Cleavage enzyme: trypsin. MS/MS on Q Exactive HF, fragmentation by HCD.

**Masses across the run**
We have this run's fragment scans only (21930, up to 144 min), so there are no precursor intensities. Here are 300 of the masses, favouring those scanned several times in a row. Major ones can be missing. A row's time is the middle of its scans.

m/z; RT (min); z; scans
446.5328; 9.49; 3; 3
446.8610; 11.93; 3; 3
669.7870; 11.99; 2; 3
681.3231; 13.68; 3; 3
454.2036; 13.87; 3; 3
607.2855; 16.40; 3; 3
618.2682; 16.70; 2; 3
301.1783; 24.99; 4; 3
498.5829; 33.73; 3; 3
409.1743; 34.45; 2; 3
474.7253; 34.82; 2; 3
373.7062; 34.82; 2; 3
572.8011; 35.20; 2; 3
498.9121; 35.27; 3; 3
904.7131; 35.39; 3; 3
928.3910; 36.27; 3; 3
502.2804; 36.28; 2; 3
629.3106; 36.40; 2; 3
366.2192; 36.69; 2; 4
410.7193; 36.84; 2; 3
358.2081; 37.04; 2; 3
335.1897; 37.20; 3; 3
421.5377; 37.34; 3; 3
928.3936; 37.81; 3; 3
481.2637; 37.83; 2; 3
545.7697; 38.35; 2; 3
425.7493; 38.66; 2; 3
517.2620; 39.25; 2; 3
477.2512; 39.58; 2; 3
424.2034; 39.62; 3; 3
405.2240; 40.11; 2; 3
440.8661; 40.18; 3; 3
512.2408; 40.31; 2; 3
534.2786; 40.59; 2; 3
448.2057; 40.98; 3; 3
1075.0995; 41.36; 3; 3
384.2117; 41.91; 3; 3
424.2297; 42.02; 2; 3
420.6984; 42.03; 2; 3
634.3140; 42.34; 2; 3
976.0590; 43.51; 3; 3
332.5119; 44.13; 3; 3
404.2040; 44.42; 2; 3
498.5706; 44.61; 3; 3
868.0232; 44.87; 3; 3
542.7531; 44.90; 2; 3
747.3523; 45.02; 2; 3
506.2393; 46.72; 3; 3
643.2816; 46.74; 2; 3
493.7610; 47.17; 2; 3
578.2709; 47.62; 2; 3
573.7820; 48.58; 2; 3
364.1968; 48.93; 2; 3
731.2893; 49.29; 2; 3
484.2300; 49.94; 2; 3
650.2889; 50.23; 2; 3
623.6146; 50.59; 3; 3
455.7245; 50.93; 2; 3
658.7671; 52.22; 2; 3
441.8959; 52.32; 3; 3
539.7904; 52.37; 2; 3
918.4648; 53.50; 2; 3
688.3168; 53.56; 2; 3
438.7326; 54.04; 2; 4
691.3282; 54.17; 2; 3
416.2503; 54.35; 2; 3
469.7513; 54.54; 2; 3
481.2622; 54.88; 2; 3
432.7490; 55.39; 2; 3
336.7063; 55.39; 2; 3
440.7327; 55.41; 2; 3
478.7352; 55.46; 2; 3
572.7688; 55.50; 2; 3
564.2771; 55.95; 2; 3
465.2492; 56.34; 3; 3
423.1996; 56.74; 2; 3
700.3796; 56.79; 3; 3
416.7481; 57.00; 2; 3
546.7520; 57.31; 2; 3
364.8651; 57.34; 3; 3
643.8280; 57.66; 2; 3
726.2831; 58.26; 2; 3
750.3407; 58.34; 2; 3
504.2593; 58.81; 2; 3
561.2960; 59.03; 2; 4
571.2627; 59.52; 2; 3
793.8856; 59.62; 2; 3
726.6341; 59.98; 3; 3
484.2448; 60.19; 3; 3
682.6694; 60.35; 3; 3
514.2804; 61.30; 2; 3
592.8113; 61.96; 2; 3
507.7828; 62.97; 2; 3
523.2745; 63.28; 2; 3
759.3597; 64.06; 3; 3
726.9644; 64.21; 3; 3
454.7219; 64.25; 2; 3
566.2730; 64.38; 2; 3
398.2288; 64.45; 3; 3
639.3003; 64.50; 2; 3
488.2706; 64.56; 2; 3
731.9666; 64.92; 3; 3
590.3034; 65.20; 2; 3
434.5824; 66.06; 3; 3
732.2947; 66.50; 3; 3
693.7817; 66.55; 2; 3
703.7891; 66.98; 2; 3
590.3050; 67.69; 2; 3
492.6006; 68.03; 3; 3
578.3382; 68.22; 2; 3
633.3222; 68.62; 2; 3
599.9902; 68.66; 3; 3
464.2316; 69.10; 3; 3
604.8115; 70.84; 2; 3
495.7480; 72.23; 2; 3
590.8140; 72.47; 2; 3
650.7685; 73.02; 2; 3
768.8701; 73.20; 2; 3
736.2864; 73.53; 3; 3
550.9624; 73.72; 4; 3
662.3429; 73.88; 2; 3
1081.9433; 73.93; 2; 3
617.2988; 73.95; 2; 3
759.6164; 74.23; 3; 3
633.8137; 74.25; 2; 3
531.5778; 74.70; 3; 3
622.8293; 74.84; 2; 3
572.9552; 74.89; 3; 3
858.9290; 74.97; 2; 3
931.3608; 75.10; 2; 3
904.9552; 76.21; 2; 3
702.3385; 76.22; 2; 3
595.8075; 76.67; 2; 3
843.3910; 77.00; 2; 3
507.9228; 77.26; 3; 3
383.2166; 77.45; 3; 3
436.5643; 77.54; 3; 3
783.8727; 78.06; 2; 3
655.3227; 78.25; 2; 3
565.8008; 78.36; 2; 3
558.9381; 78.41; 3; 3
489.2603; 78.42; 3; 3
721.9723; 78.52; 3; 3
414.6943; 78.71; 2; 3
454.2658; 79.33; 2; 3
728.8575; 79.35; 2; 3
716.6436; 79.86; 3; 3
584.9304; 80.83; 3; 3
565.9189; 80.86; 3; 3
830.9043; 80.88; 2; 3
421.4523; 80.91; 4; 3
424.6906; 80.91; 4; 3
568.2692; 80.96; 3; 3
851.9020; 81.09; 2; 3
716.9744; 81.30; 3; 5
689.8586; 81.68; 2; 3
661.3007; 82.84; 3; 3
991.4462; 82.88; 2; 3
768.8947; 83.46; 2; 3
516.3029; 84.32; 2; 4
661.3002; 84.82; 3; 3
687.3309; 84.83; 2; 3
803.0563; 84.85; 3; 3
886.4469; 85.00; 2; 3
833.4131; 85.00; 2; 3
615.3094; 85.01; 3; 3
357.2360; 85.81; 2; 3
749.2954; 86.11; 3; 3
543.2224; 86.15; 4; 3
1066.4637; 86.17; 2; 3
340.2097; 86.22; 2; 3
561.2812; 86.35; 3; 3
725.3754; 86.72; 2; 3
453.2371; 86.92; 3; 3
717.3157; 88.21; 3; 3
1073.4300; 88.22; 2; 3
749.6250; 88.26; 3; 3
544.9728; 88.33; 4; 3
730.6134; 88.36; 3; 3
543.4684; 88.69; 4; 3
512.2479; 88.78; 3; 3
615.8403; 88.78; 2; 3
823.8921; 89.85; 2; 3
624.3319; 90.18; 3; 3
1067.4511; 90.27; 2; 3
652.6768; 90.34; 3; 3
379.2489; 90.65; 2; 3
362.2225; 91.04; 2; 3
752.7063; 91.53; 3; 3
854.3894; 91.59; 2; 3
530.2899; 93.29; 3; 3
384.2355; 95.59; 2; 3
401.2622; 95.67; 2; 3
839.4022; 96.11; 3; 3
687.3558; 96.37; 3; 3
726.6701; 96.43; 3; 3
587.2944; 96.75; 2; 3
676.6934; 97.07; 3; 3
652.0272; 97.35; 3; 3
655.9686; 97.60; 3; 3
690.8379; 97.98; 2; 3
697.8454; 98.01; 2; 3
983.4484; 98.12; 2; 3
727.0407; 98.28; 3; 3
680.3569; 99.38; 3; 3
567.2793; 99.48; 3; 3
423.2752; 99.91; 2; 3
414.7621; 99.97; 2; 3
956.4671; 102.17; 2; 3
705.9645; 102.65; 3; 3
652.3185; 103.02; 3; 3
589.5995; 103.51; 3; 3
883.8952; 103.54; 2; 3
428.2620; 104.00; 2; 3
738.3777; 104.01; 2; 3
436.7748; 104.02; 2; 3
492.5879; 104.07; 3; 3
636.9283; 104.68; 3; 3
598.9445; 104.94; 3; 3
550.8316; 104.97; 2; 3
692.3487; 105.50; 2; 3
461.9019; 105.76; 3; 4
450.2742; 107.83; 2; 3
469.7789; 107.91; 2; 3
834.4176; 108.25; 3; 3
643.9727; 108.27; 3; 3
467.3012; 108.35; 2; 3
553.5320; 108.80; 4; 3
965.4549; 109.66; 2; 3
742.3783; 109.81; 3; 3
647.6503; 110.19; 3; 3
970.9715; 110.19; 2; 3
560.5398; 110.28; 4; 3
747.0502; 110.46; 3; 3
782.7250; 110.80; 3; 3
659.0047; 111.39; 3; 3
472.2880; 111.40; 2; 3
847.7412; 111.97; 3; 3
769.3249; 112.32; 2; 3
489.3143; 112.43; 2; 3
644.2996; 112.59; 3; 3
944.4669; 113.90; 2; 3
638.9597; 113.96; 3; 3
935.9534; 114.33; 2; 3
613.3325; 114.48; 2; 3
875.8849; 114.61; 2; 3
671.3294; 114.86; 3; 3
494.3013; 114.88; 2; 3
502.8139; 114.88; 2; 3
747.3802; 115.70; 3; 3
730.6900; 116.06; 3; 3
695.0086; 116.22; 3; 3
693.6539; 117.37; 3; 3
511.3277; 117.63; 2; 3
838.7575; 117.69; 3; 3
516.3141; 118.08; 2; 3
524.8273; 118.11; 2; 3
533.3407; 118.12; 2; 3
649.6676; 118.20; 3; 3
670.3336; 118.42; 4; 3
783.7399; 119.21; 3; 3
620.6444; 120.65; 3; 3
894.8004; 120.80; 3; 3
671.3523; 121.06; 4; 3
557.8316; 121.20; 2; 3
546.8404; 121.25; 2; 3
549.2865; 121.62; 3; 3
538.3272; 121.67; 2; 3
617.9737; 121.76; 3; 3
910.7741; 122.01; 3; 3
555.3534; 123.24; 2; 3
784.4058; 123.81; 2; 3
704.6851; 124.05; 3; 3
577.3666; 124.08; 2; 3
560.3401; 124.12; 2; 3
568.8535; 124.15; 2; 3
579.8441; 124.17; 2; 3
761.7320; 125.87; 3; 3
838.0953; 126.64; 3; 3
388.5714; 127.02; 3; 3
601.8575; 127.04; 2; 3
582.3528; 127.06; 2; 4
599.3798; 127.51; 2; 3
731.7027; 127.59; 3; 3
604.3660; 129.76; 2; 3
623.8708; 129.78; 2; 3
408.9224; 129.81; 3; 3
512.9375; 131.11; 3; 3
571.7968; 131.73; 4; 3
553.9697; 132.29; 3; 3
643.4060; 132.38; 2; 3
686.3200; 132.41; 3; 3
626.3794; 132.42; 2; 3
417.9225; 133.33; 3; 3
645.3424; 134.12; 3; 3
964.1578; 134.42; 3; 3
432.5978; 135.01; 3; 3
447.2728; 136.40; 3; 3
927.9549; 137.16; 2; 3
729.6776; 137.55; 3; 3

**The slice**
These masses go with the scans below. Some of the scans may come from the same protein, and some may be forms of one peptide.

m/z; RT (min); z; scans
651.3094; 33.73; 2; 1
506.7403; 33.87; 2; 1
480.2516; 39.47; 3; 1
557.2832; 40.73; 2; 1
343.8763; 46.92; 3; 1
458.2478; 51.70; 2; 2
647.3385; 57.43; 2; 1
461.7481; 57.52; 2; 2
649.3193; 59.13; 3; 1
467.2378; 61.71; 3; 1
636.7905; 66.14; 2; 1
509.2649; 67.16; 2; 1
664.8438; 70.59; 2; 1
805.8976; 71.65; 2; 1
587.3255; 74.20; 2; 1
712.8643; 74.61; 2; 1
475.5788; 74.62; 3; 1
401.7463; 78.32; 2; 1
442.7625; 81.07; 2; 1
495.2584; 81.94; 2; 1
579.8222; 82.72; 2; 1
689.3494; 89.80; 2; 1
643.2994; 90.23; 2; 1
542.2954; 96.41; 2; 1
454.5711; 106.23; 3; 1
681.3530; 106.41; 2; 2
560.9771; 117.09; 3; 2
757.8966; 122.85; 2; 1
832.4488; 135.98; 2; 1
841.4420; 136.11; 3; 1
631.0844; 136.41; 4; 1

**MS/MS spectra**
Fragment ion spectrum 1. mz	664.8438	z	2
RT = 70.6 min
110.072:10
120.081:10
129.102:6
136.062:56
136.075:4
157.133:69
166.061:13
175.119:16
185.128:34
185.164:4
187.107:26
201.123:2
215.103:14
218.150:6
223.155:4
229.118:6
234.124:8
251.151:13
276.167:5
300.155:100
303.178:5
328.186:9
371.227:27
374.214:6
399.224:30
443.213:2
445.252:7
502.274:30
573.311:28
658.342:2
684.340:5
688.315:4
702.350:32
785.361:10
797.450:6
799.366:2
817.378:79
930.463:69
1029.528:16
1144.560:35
Matches:
1) AIDVIDEAGAAQR	high
Identified fragments: 175.119 = y1, 303.178 = y2, 374.214 = y3, 445.252 = y4, 502.274 = y5, 573.311 = y6, 702.350 = y7, 817.378 = y8, 930.463 = y9, 1029.528 = y10, 1144.560 = y11, 185.128 = b2, 300.155 = b3, 399.224 = b4, 684.340 = y7-H2O, 799.366 = y8-H2O, 157.133 = a2, 371.227 = a4, 187.107 = int. DV-CO, 201.123 = int. ID-CO, 215.103 = int. DV, 229.118 = int. ID, 328.186 = int. IDV, 443.213 = int. DVID

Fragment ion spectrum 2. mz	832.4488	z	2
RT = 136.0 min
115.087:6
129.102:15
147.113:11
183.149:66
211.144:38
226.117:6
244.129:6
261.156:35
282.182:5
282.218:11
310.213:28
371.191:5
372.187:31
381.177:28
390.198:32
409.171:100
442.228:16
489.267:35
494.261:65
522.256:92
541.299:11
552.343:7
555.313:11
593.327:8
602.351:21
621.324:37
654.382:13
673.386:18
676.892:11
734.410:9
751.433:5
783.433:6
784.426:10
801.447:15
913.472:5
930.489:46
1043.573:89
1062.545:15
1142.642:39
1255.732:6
Matches:
1) (pyro)-QEAPLVLEQALVENK	high
Identified fragments: 147.113 = y1, 261.156 = y2, 390.198 = y3, 489.267 = y4, 602.351 = y5, 673.386 = y6, 801.447 = y7, 930.489 = y8, 1043.573 = y9, 1142.642 = y10, 1255.732 = y11, 676.892 = y12++, 409.171 = b4, 522.256 = b5, 621.324 = b6, 734.410 = b7, 1062.545 = b10, 129.102 = y1-H2O, 244.129 = y2-NH3, 372.187 = y3-H2O, 783.433 = y7-H2O, 784.426 = y7-NH3, 381.177 = a4, 494.261 = a5, 593.327 = a6, 183.149 = int. PL-CO, 211.144 = int. PL, 282.182 = int. APL, 310.213 = int. PLV, 371.191 = int. LEQ, 442.228 = int. LEQA, 552.343 = int. PLVLE

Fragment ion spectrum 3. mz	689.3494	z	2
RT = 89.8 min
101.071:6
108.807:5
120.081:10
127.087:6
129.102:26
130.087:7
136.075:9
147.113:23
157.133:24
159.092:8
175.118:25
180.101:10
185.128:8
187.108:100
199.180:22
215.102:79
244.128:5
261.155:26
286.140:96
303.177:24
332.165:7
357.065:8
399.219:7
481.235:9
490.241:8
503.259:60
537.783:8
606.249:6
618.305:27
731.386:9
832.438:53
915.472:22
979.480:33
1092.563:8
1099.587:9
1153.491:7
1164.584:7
Matches:
1) DVALM(ox)TIDEINK	high
Identified fragments: 147.113 = y1, 261.155 = y2, 618.305 = y5, 731.386 = y6, 832.438 = y7, 979.480 = y8, 490.241 = y8++, 1092.563 = y9, 215.102 = b2, 286.140 = b3, 399.219 = b4, 129.102 = y1-H2O, 130.087 = y1-NH3, 244.128 = y2-NH3, 915.472 = y8-CH4SO, 481.235 = y8-H2O++, 537.783 = y9-H2O++, 187.108 = a2, 157.133 = int. AL-CO, 185.128 = int. AL, 332.165 = int. ALM(ox)

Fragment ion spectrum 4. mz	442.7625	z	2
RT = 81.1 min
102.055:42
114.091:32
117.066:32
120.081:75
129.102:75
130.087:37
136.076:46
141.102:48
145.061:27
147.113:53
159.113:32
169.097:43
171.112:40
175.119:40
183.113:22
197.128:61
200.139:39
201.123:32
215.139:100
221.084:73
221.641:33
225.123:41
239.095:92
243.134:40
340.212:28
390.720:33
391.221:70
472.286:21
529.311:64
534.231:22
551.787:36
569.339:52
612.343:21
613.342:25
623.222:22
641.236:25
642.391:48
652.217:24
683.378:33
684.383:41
Matches:
1) ELLSPLGR	low
2) EILSPLGR	low
Source protein: Tetratricopeptide repeat protein 13 (TTC13, Q8NBP0), if the peptide is right
Identified fragments, assuming the first: 175.119 = y1, 221.641 = y4++, 529.311 = y5, 642.391 = y6, 243.134 = b2, 225.123 = b2-H2O, 102.055 = a1, 215.139 = a2

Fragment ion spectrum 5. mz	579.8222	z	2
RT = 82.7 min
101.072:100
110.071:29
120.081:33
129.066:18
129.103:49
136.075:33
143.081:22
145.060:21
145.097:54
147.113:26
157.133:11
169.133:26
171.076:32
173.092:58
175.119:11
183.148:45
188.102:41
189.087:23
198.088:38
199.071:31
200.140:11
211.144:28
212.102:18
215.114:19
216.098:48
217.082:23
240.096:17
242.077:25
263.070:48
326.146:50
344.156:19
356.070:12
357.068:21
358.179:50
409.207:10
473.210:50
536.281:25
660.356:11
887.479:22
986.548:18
Matches:
1) TAVNLEELAAK	fairly high
Identified fragments: 147.113 = y1, 660.356 = y6, 887.479 = y8, 986.548 = y9, 173.092 = b2, 129.103 = y1-H2O, 200.140 = y2-H2O, 145.097 = a2

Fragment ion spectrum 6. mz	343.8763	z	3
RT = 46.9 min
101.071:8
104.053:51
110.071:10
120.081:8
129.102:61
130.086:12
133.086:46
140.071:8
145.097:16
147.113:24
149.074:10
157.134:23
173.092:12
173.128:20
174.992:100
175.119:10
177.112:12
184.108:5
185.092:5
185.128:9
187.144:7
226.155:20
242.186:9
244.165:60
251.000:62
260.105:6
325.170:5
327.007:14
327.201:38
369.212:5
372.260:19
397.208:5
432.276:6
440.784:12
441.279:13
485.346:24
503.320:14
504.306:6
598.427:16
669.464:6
Matches:
1) MQTALLKPK	high
Identified fragments: 147.113 = y1, 244.165 = y2, 372.260 = y3, 485.346 = y4, 598.427 = y5, 669.464 = y6, 260.105 = b2, 129.102 = y1-H2O, 130.086 = y1-NH3, 226.155 = y2-H2O, 440.784 = y8-H2O++, 441.279 = y8-NH3++, 101.071 = imm(Q), 104.053 = imm(M)

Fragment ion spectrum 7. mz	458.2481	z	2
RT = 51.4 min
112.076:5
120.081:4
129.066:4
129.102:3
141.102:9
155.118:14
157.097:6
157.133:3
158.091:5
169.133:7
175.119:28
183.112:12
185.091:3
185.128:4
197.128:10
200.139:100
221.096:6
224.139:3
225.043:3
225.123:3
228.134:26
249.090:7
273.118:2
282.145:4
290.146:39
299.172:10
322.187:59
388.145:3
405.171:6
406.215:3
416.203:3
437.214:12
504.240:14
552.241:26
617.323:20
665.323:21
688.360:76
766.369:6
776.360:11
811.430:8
Matches:
1) NLAIVDDR	high
Identified fragments: 175.119 = y1, 290.146 = y2, 405.171 = y3, 504.240 = y4, 617.323 = y5, 688.360 = y6, 228.134 = b2, 299.172 = b3, 158.091 = y1-NH3, 273.118 = y2-NH3, 388.145 = y3-NH3, 282.145 = b3-NH3, 200.139 = a2, 157.133 = int. LA-CO, 185.128 = int. LA

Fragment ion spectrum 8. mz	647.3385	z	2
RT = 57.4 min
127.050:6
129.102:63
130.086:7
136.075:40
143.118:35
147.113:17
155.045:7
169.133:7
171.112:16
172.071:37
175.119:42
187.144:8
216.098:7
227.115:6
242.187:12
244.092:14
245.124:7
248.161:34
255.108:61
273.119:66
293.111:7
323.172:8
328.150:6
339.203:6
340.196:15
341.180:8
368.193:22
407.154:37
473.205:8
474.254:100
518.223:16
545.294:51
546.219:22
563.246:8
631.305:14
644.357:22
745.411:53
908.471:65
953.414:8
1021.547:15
Matches:
1) GNTLYTVAPETK	high
Identified fragments: 147.113 = y1, 248.161 = y2, 474.254 = y4, 545.294 = y5, 644.357 = y6, 745.411 = y7, 908.471 = y8, 1021.547 = y9, 172.071 = b2, 273.119 = b3, 129.102 = y1-H2O, 130.086 = y1-NH3, 155.045 = b2-NH3, 255.108 = b3-H2O, 368.193 = b4-H2O, 245.124 = a3, 143.118 = int. VA-CO, 171.112 = int. VA, 216.098 = int. NT, 328.150 = int. PET, 136.075 = imm(Y)

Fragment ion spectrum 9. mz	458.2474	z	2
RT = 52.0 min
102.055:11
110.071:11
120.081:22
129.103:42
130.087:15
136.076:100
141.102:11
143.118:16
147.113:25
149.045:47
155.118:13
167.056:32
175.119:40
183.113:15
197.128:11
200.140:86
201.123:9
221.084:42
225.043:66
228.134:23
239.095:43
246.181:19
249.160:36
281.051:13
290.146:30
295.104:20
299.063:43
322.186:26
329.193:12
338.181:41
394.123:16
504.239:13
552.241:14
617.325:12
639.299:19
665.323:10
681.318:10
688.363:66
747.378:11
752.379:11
Same precursor as scan 7. Recurring here: scan 7's b2, y1, y2, y4, y5 and y6.
Matches:
1) NLAIVDDR	high
Identified fragments: 175.119 = y1, 290.146 = y2, 504.239 = y4, 617.325 = y5, 688.363 = y6, 228.134 = b2, 200.140 = a2

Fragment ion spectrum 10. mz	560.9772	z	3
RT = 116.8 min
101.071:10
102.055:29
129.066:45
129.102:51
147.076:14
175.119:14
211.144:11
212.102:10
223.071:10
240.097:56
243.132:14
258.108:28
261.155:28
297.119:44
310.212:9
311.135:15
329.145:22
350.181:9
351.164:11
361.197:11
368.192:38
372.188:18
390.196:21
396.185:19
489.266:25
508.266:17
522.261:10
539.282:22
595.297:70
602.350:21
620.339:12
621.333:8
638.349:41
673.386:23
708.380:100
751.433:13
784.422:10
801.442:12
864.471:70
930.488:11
Relative to scan 2, the neutral mass is about 17.03 Da heavier. Shared peaks include that scan's y2, y3, y4, y5, y6, y7 and y8. Moved by the same mass: that scan's b5 to 539.282, b6 to 638.349, b7 to 751.433.
Matches:
1) QEAPLVLEQALVENK	high
Identified fragments: 261.155 = y2, 390.196 = y3, 489.266 = y4, 602.350 = y5, 673.386 = y6, 801.442 = y7, 930.488 = y8, 258.108 = b2, 329.145 = b3, 539.282 = b5, 638.349 = b6, 751.433 = b7, 129.102 = y1-H2O, 372.188 = y3-H2O, 784.422 = y7-NH3, 240.097 = b2-H2O, 311.135 = b3-H2O, 620.339 = b6-H2O, 101.071 = a1, 211.144 = int. PL, 243.132 = int. LE, 310.212 = int. PLV, 102.055 = imm(E)

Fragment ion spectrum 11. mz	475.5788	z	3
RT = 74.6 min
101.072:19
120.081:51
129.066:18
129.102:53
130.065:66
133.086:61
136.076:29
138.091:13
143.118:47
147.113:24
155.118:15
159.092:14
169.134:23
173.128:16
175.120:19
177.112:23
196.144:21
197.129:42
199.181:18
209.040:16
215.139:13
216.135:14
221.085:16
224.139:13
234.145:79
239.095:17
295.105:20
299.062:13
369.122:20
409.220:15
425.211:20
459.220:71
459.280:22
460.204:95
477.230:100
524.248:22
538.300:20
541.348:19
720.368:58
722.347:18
Matches:
1) AVFTNTAPVDAYR	fairly high
Identified fragments: 175.120 = y1, 409.220 = y3, 524.248 = y4, 720.368 = y6, 143.118 = a2, 120.081 = imm(F), 136.076 = imm(Y)

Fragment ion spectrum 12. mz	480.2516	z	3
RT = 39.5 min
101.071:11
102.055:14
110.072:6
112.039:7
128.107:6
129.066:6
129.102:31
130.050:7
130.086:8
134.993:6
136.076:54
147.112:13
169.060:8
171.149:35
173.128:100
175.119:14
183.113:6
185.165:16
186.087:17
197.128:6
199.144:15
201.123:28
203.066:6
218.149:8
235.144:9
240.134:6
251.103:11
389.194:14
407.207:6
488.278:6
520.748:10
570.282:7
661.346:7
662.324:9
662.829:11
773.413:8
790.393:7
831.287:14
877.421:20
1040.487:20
Matches:
1) TVVVYSEADKEAK	high
Identified fragments: 147.112 = y1, 218.149 = y2, 661.346 = y6, 790.393 = y7, 877.421 = y8, 1040.487 = y9, 520.748 = y9++, 570.282 = y10++, 201.123 = b2, 129.102 = y1-H2O, 130.086 = y1-NH3, 183.113 = b2-H2O, 173.128 = a2, 171.149 = int. VV-CO, 199.144 = int. VV, 251.103 = int. YS, 102.055 = imm(E), 136.076 = imm(Y)

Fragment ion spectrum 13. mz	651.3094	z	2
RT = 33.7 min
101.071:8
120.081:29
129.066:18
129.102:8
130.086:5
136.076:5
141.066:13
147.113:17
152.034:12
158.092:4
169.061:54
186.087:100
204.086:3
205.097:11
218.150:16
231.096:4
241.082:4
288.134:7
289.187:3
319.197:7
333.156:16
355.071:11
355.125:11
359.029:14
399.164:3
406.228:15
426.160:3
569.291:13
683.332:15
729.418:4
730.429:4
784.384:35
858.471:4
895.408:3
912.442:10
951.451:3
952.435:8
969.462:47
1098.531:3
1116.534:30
Matches:
1) GQFGQTNYSTAK	high
Identified fragments: 147.113 = y1, 218.150 = y2, 319.197 = y3, 406.228 = y4, 569.291 = y5, 683.332 = y6, 784.384 = y7, 912.442 = y8, 969.462 = y9, 1116.534 = y10, 186.087 = b2, 333.156 = b3, 129.102 = y1-H2O, 130.086 = y1-NH3, 895.408 = y8-NH3, 951.451 = y9-H2O, 952.435 = y9-NH3, 1098.531 = y10-H2O, 169.061 = b2-NH3, 158.092 = a2, 205.097 = int. FG, 101.071 = imm(Q), 120.081 = imm(F), 136.076 = imm(Y)

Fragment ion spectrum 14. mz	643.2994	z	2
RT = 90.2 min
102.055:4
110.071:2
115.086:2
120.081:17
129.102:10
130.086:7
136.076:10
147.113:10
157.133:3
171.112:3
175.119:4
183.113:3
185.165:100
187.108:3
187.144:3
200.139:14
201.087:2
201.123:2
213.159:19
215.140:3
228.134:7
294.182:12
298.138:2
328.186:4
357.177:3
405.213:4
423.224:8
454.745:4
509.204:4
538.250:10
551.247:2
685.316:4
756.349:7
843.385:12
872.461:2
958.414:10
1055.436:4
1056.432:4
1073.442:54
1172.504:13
Matches:
1) IVDDSAFDEFK	high
Identified fragments: 147.113 = y1, 294.182 = y2, 423.224 = y3, 538.250 = y4, 685.316 = y5, 756.349 = y6, 843.385 = y7, 958.414 = y8, 1073.442 = y9, 1172.504 = y10, 213.159 = b2, 328.186 = b3, 129.102 = y1-H2O, 130.086 = y1-NH3, 405.213 = y3-H2O, 1055.436 = y9-H2O, 185.165 = a2, 102.055 = imm(E), 120.081 = imm(F), 1056.432 = y9-H2O isotope

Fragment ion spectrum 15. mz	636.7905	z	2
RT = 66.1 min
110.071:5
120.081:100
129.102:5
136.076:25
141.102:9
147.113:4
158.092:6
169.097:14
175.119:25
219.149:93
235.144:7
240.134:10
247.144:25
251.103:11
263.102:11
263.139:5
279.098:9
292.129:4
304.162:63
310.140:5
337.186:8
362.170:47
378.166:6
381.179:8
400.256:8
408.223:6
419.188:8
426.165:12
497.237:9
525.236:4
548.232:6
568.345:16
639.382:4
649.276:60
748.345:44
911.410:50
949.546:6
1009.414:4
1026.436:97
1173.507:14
Matches:
1) VFDYVSE(me)DER	medium
2) VFDYVSED(me)ER	very low
Identified fragments, assuming the first: 175.119 = y1, 304.162 = y2, 419.188 = y3, 649.276 = y5, 748.345 = y6, 911.410 = y7, 1026.436 = y8, 1173.507 = y9, 247.144 = b2, 362.170 = b3, 525.236 = b4, 158.092 = y1-NH3, 1009.414 = y8-NH3, 219.149 = a2, 497.237 = a4, 235.144 = int. YV-CO, 251.103 = int. DY-CO, 263.102 = int. FD, 263.139 = int. YV, 279.098 = int. DY, 378.166 = int. DYV, 426.165 = int. FDY, 120.081 = imm(F), 136.076 = imm(Y)

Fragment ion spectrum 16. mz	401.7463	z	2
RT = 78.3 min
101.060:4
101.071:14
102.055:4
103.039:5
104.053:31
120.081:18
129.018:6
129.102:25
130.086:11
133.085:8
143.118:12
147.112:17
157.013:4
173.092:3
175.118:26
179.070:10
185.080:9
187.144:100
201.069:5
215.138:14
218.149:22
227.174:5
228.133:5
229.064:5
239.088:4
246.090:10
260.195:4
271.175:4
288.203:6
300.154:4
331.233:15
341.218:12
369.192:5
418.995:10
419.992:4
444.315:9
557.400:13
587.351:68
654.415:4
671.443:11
Matches:
1) MNLILAK	high
Identified fragments: 147.112 = y1, 218.149 = y2, 331.233 = y3, 444.315 = y4, 557.400 = y5, 671.443 = y6, 246.090 = b2, 129.102 = y1-H2O, 130.086 = y1-NH3, 654.415 = y6-NH3, 229.064 = b2-NH3, 341.218 = int. NLI, 104.053 = imm(M)

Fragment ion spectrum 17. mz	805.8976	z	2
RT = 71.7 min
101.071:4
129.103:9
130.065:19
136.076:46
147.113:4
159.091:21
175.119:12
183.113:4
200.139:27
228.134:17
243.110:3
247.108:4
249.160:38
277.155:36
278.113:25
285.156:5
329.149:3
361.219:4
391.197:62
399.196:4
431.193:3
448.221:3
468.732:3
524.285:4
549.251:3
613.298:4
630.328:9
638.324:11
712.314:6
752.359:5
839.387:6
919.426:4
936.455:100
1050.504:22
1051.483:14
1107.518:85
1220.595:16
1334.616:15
Matches:
1) IYNIGNPSNNYSVR	high
Identified fragments: 175.119 = y1, 361.219 = y3, 524.285 = y4, 638.324 = y5, 752.359 = y6, 839.387 = y7, 936.455 = y8, 468.732 = y8++, 1050.504 = y9, 1107.518 = y10, 1220.595 = y11, 277.155 = b2, 391.197 = b3, 919.426 = y8-NH3, 249.160 = a2, 200.139 = int. NI-CO, 228.134 = int. NI, 278.113 = int. YN, 285.156 = int. NIG, 399.196 = int. NIGN, 448.221 = int. YNIG, 136.076 = imm(Y)

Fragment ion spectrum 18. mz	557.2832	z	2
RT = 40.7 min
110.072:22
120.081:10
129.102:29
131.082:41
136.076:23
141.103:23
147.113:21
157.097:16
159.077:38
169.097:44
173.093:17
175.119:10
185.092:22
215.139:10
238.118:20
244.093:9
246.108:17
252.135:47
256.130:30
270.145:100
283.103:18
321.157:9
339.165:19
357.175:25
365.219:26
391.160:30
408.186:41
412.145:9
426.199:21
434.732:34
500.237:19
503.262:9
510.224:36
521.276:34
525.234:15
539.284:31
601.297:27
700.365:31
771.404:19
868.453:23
Matches:
1) SASPAVGYYAK	high
Identified fragments: 147.113 = y1, 601.297 = y5, 700.365 = y6, 771.404 = y7, 868.453 = y8, 434.732 = y8++, 159.077 = b2, 246.108 = b3, 129.102 = y1-H2O, 131.082 = a2, 238.118 = int. ASP-H2O, 256.130 = int. ASP, 136.076 = imm(Y)

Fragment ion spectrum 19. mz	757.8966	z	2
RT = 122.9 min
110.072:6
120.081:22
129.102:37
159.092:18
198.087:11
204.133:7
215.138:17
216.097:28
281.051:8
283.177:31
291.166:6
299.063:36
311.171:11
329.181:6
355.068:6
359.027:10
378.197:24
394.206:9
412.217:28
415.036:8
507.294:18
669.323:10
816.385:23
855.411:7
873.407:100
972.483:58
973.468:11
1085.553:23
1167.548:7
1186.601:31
Matches:
1) GGTITLVGFGSFSSGK	high
Identified fragments: 204.133 = y2, 291.166 = y3, 378.197 = y4, 669.323 = y7, 816.385 = y8, 873.407 = y9, 972.483 = y10, 1085.553 = y11, 1186.601 = y12, 216.097 = b3, 329.181 = b4, 129.102 = y1-H2O, 198.087 = b3-H2O, 311.171 = b4-H2O, 412.217 = b5-H2O, 215.138 = int. TI, 120.081 = imm(F)

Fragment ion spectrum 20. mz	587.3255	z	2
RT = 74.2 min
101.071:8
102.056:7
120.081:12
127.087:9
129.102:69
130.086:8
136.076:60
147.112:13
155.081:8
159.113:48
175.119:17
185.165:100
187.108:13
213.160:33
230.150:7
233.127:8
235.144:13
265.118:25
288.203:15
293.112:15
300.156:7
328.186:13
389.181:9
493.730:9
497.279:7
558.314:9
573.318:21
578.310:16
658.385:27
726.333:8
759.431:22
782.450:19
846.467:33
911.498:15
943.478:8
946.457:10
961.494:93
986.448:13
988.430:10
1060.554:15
Matches:
1) IVDSTGALELR	high
Identified fragments: 175.119 = y1, 288.203 = y2, 658.385 = y6, 759.431 = y7, 846.467 = y8, 961.494 = y9, 1060.554 = y10, 213.160 = b2, 328.186 = b3, 943.478 = y9-H2O, 185.165 = a2, 102.056 = imm(E)

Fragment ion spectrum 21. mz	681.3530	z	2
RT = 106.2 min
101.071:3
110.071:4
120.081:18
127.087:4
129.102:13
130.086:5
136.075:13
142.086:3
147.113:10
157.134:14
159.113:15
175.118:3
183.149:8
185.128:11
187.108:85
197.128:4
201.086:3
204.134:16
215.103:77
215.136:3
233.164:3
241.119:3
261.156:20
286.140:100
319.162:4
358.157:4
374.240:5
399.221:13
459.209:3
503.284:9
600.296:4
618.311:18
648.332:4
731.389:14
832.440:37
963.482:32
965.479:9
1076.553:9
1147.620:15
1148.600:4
Relative to scan 3, this peptide measures about 15.99 Da lighter. Recurring here: that scan's b2, b3, b4, y1, y2, y5, y6 and y7. Moved by the same mass: that scan's y8 to 963.482.
Matches:
1) DVALMTIDEINK	high
Identified fragments: 147.113 = y1, 261.156 = y2, 374.240 = y3, 503.284 = y4, 618.311 = y5, 731.389 = y6, 832.440 = y7, 963.482 = y8, 215.103 = b2, 286.140 = b3, 399.221 = b4, 129.102 = y1-H2O, 130.086 = y1-NH3, 600.296 = y5-H2O, 187.108 = a2, 157.134 = int. AL-CO, 185.128 = int. AL, 459.209 = int. TIDE

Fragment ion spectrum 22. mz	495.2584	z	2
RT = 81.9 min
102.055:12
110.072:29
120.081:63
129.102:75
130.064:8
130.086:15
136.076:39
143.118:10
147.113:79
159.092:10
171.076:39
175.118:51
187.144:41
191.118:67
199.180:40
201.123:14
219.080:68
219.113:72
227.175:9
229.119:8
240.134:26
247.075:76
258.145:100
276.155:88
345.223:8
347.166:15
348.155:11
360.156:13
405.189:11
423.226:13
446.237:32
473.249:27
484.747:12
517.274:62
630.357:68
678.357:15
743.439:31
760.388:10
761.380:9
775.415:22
Matches:
1) DMLLAVGDR	high
Identified fragments: 175.118 = y1, 347.166 = y3, 446.237 = y4, 517.274 = y5, 630.357 = y6, 743.439 = y7, 247.075 = b2, 360.156 = b3, 473.249 = b4, 219.080 = a2

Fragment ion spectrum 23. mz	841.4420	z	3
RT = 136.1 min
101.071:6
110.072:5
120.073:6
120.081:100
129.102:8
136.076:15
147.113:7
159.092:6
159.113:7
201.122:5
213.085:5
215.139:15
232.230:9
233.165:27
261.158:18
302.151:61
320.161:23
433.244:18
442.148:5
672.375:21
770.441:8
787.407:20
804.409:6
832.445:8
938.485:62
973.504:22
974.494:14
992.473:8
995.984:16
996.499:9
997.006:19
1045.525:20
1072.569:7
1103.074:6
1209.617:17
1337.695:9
Matches:
1) ATFIVDPDNVIQHVSVN(deam)NLNVGR	fairly high
Identified fragments: 672.375 = y6, 787.407 = y7, 973.504 = y9, 1072.569 = y10, 1209.617 = y11, 1337.695 = y12, 832.445 = y15++, 938.485 = y17++, 995.984 = y18++, 1045.525 = y19++, 320.161 = b3, 433.244 = b4, 302.151 = b3-H2O, 974.494 = b18-NH3++, 213.085 = int. DP, 233.165 = int. FI-CO, 261.158 = int. FI, 101.071 = imm(Q), 110.072 = imm(H), 120.081 = imm(F)

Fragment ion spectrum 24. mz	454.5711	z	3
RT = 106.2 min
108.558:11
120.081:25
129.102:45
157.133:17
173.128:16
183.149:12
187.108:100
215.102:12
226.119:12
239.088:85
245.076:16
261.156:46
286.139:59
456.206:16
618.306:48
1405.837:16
Same neutral mass as scan 21, in a different charge state and at about the same time. Recurring here: that scan's b2, b3, y2 and y5.
Matches:
1) DVALMTIDEINK	fairly high
Identified fragments: 261.156 = y2, 618.306 = y5, 215.102 = b2, 286.139 = b3, 129.102 = y1-H2O, 187.108 = a2, 245.076 = int. DE

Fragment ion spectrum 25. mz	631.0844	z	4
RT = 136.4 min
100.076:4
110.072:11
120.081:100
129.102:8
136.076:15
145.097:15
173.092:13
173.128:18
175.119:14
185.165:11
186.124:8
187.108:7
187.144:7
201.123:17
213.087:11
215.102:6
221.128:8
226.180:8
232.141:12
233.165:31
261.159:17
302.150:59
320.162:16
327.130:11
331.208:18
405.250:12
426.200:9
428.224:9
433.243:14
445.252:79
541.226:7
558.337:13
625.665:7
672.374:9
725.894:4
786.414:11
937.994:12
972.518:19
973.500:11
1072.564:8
Compared with scan 23, this peptide measures about 1.00 Da lighter. Recurring here: that scan's b3, b4 and y6. Moved by the same mass, divided by the ion's charge: scan 23's y7 to 786.414, y9 to 972.518, y17++ to 937.994.
Matches:
1) ATFIVDPDNVIQHVSVNNLNVGR	high
Identified fragments: 175.119 = y1, 232.141 = y2, 331.208 = y3, 445.252 = y4, 558.337 = y5, 672.374 = y6, 786.414 = y7, 972.518 = y9, 937.994 = y17++, 625.665 = y17+++, 173.092 = b2, 320.162 = b3, 433.243 = b4, 428.224 = y4-NH3, 302.150 = b3-H2O, 973.500 = b18-H2O++, 145.097 = a2, 405.250 = a4, 187.108 = int. VS, 213.087 = int. DP, 215.102 = int. VD, 233.165 = int. FI-CO, 261.159 = int. FI, 327.130 = int. PDN, 426.200 = int. PDNV, 110.072 = imm(H), 120.081 = imm(F)

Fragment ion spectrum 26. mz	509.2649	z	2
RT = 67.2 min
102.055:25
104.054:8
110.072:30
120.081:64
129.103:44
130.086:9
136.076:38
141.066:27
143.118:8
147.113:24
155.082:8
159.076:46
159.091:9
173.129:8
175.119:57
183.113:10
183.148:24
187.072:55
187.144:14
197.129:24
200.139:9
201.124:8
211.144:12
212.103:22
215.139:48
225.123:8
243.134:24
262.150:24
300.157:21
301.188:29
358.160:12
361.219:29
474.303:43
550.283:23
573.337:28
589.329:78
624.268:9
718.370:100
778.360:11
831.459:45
Matches:
1) GEIEDIVSR	high
Identified fragments: 175.119 = y1, 262.150 = y2, 361.219 = y3, 474.303 = y4, 589.329 = y5, 718.370 = y6, 831.459 = y7, 187.072 = b2, 300.157 = b3, 159.076 = a2, 215.139 = int. EI-CO, 225.123 = int. EI-H2O, 243.134 = int. EI, 358.160 = int. IED, 102.055 = imm(E)

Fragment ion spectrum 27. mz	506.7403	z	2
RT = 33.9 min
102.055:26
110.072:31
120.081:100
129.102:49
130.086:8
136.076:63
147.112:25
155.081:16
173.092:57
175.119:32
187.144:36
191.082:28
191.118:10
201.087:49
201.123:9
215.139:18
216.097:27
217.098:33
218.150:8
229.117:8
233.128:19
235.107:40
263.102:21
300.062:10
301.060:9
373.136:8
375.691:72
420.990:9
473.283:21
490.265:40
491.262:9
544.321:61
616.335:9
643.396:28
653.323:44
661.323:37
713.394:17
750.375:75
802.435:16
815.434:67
Matches:
1) FDPYSQGAK	high
Identified fragments: 147.112 = y1, 218.150 = y2, 490.265 = y5, 653.323 = y6, 750.375 = y7, 375.691 = y7++, 263.102 = b2, 129.102 = y1-H2O, 130.086 = y1-NH3, 201.123 = y2-NH3, 235.107 = a2, 216.097 = int. SQ, 120.081 = imm(F), 136.076 = imm(Y)

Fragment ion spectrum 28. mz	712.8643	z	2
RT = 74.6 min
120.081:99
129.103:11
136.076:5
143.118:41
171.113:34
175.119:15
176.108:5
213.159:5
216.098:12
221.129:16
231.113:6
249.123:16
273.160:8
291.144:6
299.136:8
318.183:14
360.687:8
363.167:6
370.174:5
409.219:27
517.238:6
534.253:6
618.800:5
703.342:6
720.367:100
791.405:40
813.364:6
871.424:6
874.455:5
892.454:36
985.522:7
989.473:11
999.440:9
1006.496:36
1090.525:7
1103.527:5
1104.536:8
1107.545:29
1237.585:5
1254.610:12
Same neutral mass as scan 11, at another charge and at about the same time. The peaks in common include scan 11's y1, y3 and y6.
Matches:
1) AVFTNTAPVDAYR	high
Identified fragments: 175.119 = y1, 409.219 = y3, 720.367 = y6, 360.687 = y6++, 791.405 = y7, 892.454 = y8, 1006.496 = y9, 1107.545 = y10, 1254.610 = y11, 171.113 = b2, 318.183 = b3, 703.342 = y6-NH3, 989.473 = y9-NH3, 1090.525 = y10-NH3, 1237.585 = y11-NH3, 618.800 = y11-H2O++, 143.118 = a2, 216.098 = int. TN, 221.129 = int. FT-CO, 231.113 = int. FT-H2O, 249.123 = int. FT, 363.167 = int. FTN, 120.081 = imm(F), 136.076 = imm(Y)

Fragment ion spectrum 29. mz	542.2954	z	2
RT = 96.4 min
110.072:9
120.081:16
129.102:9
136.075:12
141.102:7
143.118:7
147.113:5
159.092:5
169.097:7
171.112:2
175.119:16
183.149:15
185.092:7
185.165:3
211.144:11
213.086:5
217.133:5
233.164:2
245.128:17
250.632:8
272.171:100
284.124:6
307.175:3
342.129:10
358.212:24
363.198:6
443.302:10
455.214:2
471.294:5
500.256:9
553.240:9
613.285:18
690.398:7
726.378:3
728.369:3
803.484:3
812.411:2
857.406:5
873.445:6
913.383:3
Matches:
1) LPFIPEDPR	high
Identified fragments: 175.119 = y1, 272.171 = y2, 726.378 = y6, 873.445 = y7, 211.144 = b2, 358.212 = b3, 471.294 = b4, 812.411 = b7, 183.149 = a2, 443.302 = a4, 185.092 = int. DP-CO, 213.086 = int. DP, 217.133 = int. PF-CO, 245.128 = int. PF, 342.129 = int. PED, 455.214 = int. IPED, 120.081 = imm(F)

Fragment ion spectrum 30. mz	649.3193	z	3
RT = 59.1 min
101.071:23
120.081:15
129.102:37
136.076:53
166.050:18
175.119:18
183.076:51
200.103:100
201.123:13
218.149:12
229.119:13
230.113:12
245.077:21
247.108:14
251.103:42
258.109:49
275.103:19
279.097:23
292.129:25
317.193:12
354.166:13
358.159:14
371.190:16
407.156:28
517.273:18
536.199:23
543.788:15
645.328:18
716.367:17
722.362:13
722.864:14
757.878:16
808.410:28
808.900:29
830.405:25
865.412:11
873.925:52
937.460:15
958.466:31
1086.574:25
Matches:
1) AQMTADEIKQNAQAEAAR	high
Identified fragments: 175.119 = y1, 317.193 = y3, 517.273 = y5, 645.328 = y6, 716.367 = y7, 830.405 = y8, 958.466 = y9, 1086.574 = y10, 543.788 = y10++, 722.362 = y13++, 757.878 = y14++, 808.410 = y15++, 873.925 = y16++, 200.103 = b2, 865.412 = y16-NH3++, 183.076 = b2-NH3, 245.077 = int. DE, 358.159 = int. DEI, 101.071 = imm(Q), 722.864 = y13++ isotope

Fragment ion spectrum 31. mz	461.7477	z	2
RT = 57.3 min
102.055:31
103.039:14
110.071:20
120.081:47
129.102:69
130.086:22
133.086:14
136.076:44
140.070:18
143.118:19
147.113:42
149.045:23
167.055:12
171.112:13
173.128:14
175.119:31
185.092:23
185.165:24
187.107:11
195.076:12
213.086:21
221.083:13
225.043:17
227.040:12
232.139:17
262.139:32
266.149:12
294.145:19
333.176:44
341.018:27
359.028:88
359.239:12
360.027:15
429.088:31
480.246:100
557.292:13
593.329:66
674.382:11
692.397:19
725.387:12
Matches:
1) ETVIFADK	high
Identified fragments: 147.113 = y1, 262.139 = y2, 333.176 = y3, 480.246 = y4, 593.329 = y5, 692.397 = y6, 129.102 = y1-H2O, 130.086 = y1-NH3, 674.382 = y6-H2O, 213.086 = b2-H2O, 102.055 = a1, 120.081 = imm(F)

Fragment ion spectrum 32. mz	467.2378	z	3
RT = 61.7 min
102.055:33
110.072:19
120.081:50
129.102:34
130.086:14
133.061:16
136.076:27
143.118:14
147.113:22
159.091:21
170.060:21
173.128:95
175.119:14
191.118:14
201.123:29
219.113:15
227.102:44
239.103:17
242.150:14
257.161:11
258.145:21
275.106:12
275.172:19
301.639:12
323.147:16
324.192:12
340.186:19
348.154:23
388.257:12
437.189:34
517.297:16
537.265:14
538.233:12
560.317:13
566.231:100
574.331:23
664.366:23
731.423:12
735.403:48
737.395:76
Matches:
1) HGGANEVAFEIQK	high
Identified fragments: 147.113 = y1, 275.172 = y2, 388.257 = y3, 517.297 = y4, 664.366 = y5, 735.403 = y6, 323.147 = b4, 437.189 = b5, 566.231 = b6, 129.102 = y1-H2O, 130.086 = y1-NH3, 257.161 = y2-H2O, 258.145 = y2-NH3, 275.106 = b6-NH3++, 538.233 = a6, 348.154 = int. AFE, 102.055 = imm(E), 110.072 = imm(H), 120.081 = imm(F)

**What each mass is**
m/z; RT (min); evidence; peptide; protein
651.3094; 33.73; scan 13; GQFGQTNYSTAK; -
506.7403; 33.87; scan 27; FDPYSQGAK; -
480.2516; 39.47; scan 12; TVVVYSEADKEAK; -
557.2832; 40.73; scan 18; SASPAVGYYAK; -
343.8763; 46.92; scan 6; MQTALLKPK; -
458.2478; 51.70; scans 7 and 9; NLAIVDDR; -
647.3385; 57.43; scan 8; GNTLYTVAPETK; -
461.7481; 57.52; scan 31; ETVIFADK; -
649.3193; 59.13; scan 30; AQMTADEIKQNAQAEAAR; -
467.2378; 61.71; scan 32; HGGANEVAFEIQK; -
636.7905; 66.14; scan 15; VFDYVSE(me)DER (uncertain); -
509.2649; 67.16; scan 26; GEIEDIVSR; -
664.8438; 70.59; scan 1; AIDVIDEAGAAQR; -
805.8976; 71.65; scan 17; IYNIGNPSNNYSVR; -
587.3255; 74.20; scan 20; IVDSTGALELR; -
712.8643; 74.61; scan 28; AVFTNTAPVDAYR; -
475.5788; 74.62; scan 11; AVFTNTAPVDAYR; -
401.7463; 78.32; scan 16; MNLILAK; -
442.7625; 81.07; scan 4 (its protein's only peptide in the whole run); ELLSPLGR (only a guess); TTC13, if the peptide is right (rests on one peptide)
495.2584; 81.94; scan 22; DMLLAVGDR; -
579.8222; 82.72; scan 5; TAVNLEELAAK; -
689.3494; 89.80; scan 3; DVALM(ox)TIDEINK; -
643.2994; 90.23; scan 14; IVDDSAFDEFK; -
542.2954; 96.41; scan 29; LPFIPEDPR; -
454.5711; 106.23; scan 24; DVALMTIDEINK; -
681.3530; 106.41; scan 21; DVALMTIDEINK; -
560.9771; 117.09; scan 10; QEAPLVLEQALVENK; -
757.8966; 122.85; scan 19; GGTITLVGFGSFSSGK; -
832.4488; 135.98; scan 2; (pyro)-QEAPLVLEQALVENK; -
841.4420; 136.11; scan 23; ATFIVDPDNVIQHVSVN(deam)NLNVGR; -
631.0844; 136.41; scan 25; ATFIVDPDNVIQHVSVNNLNVGR; -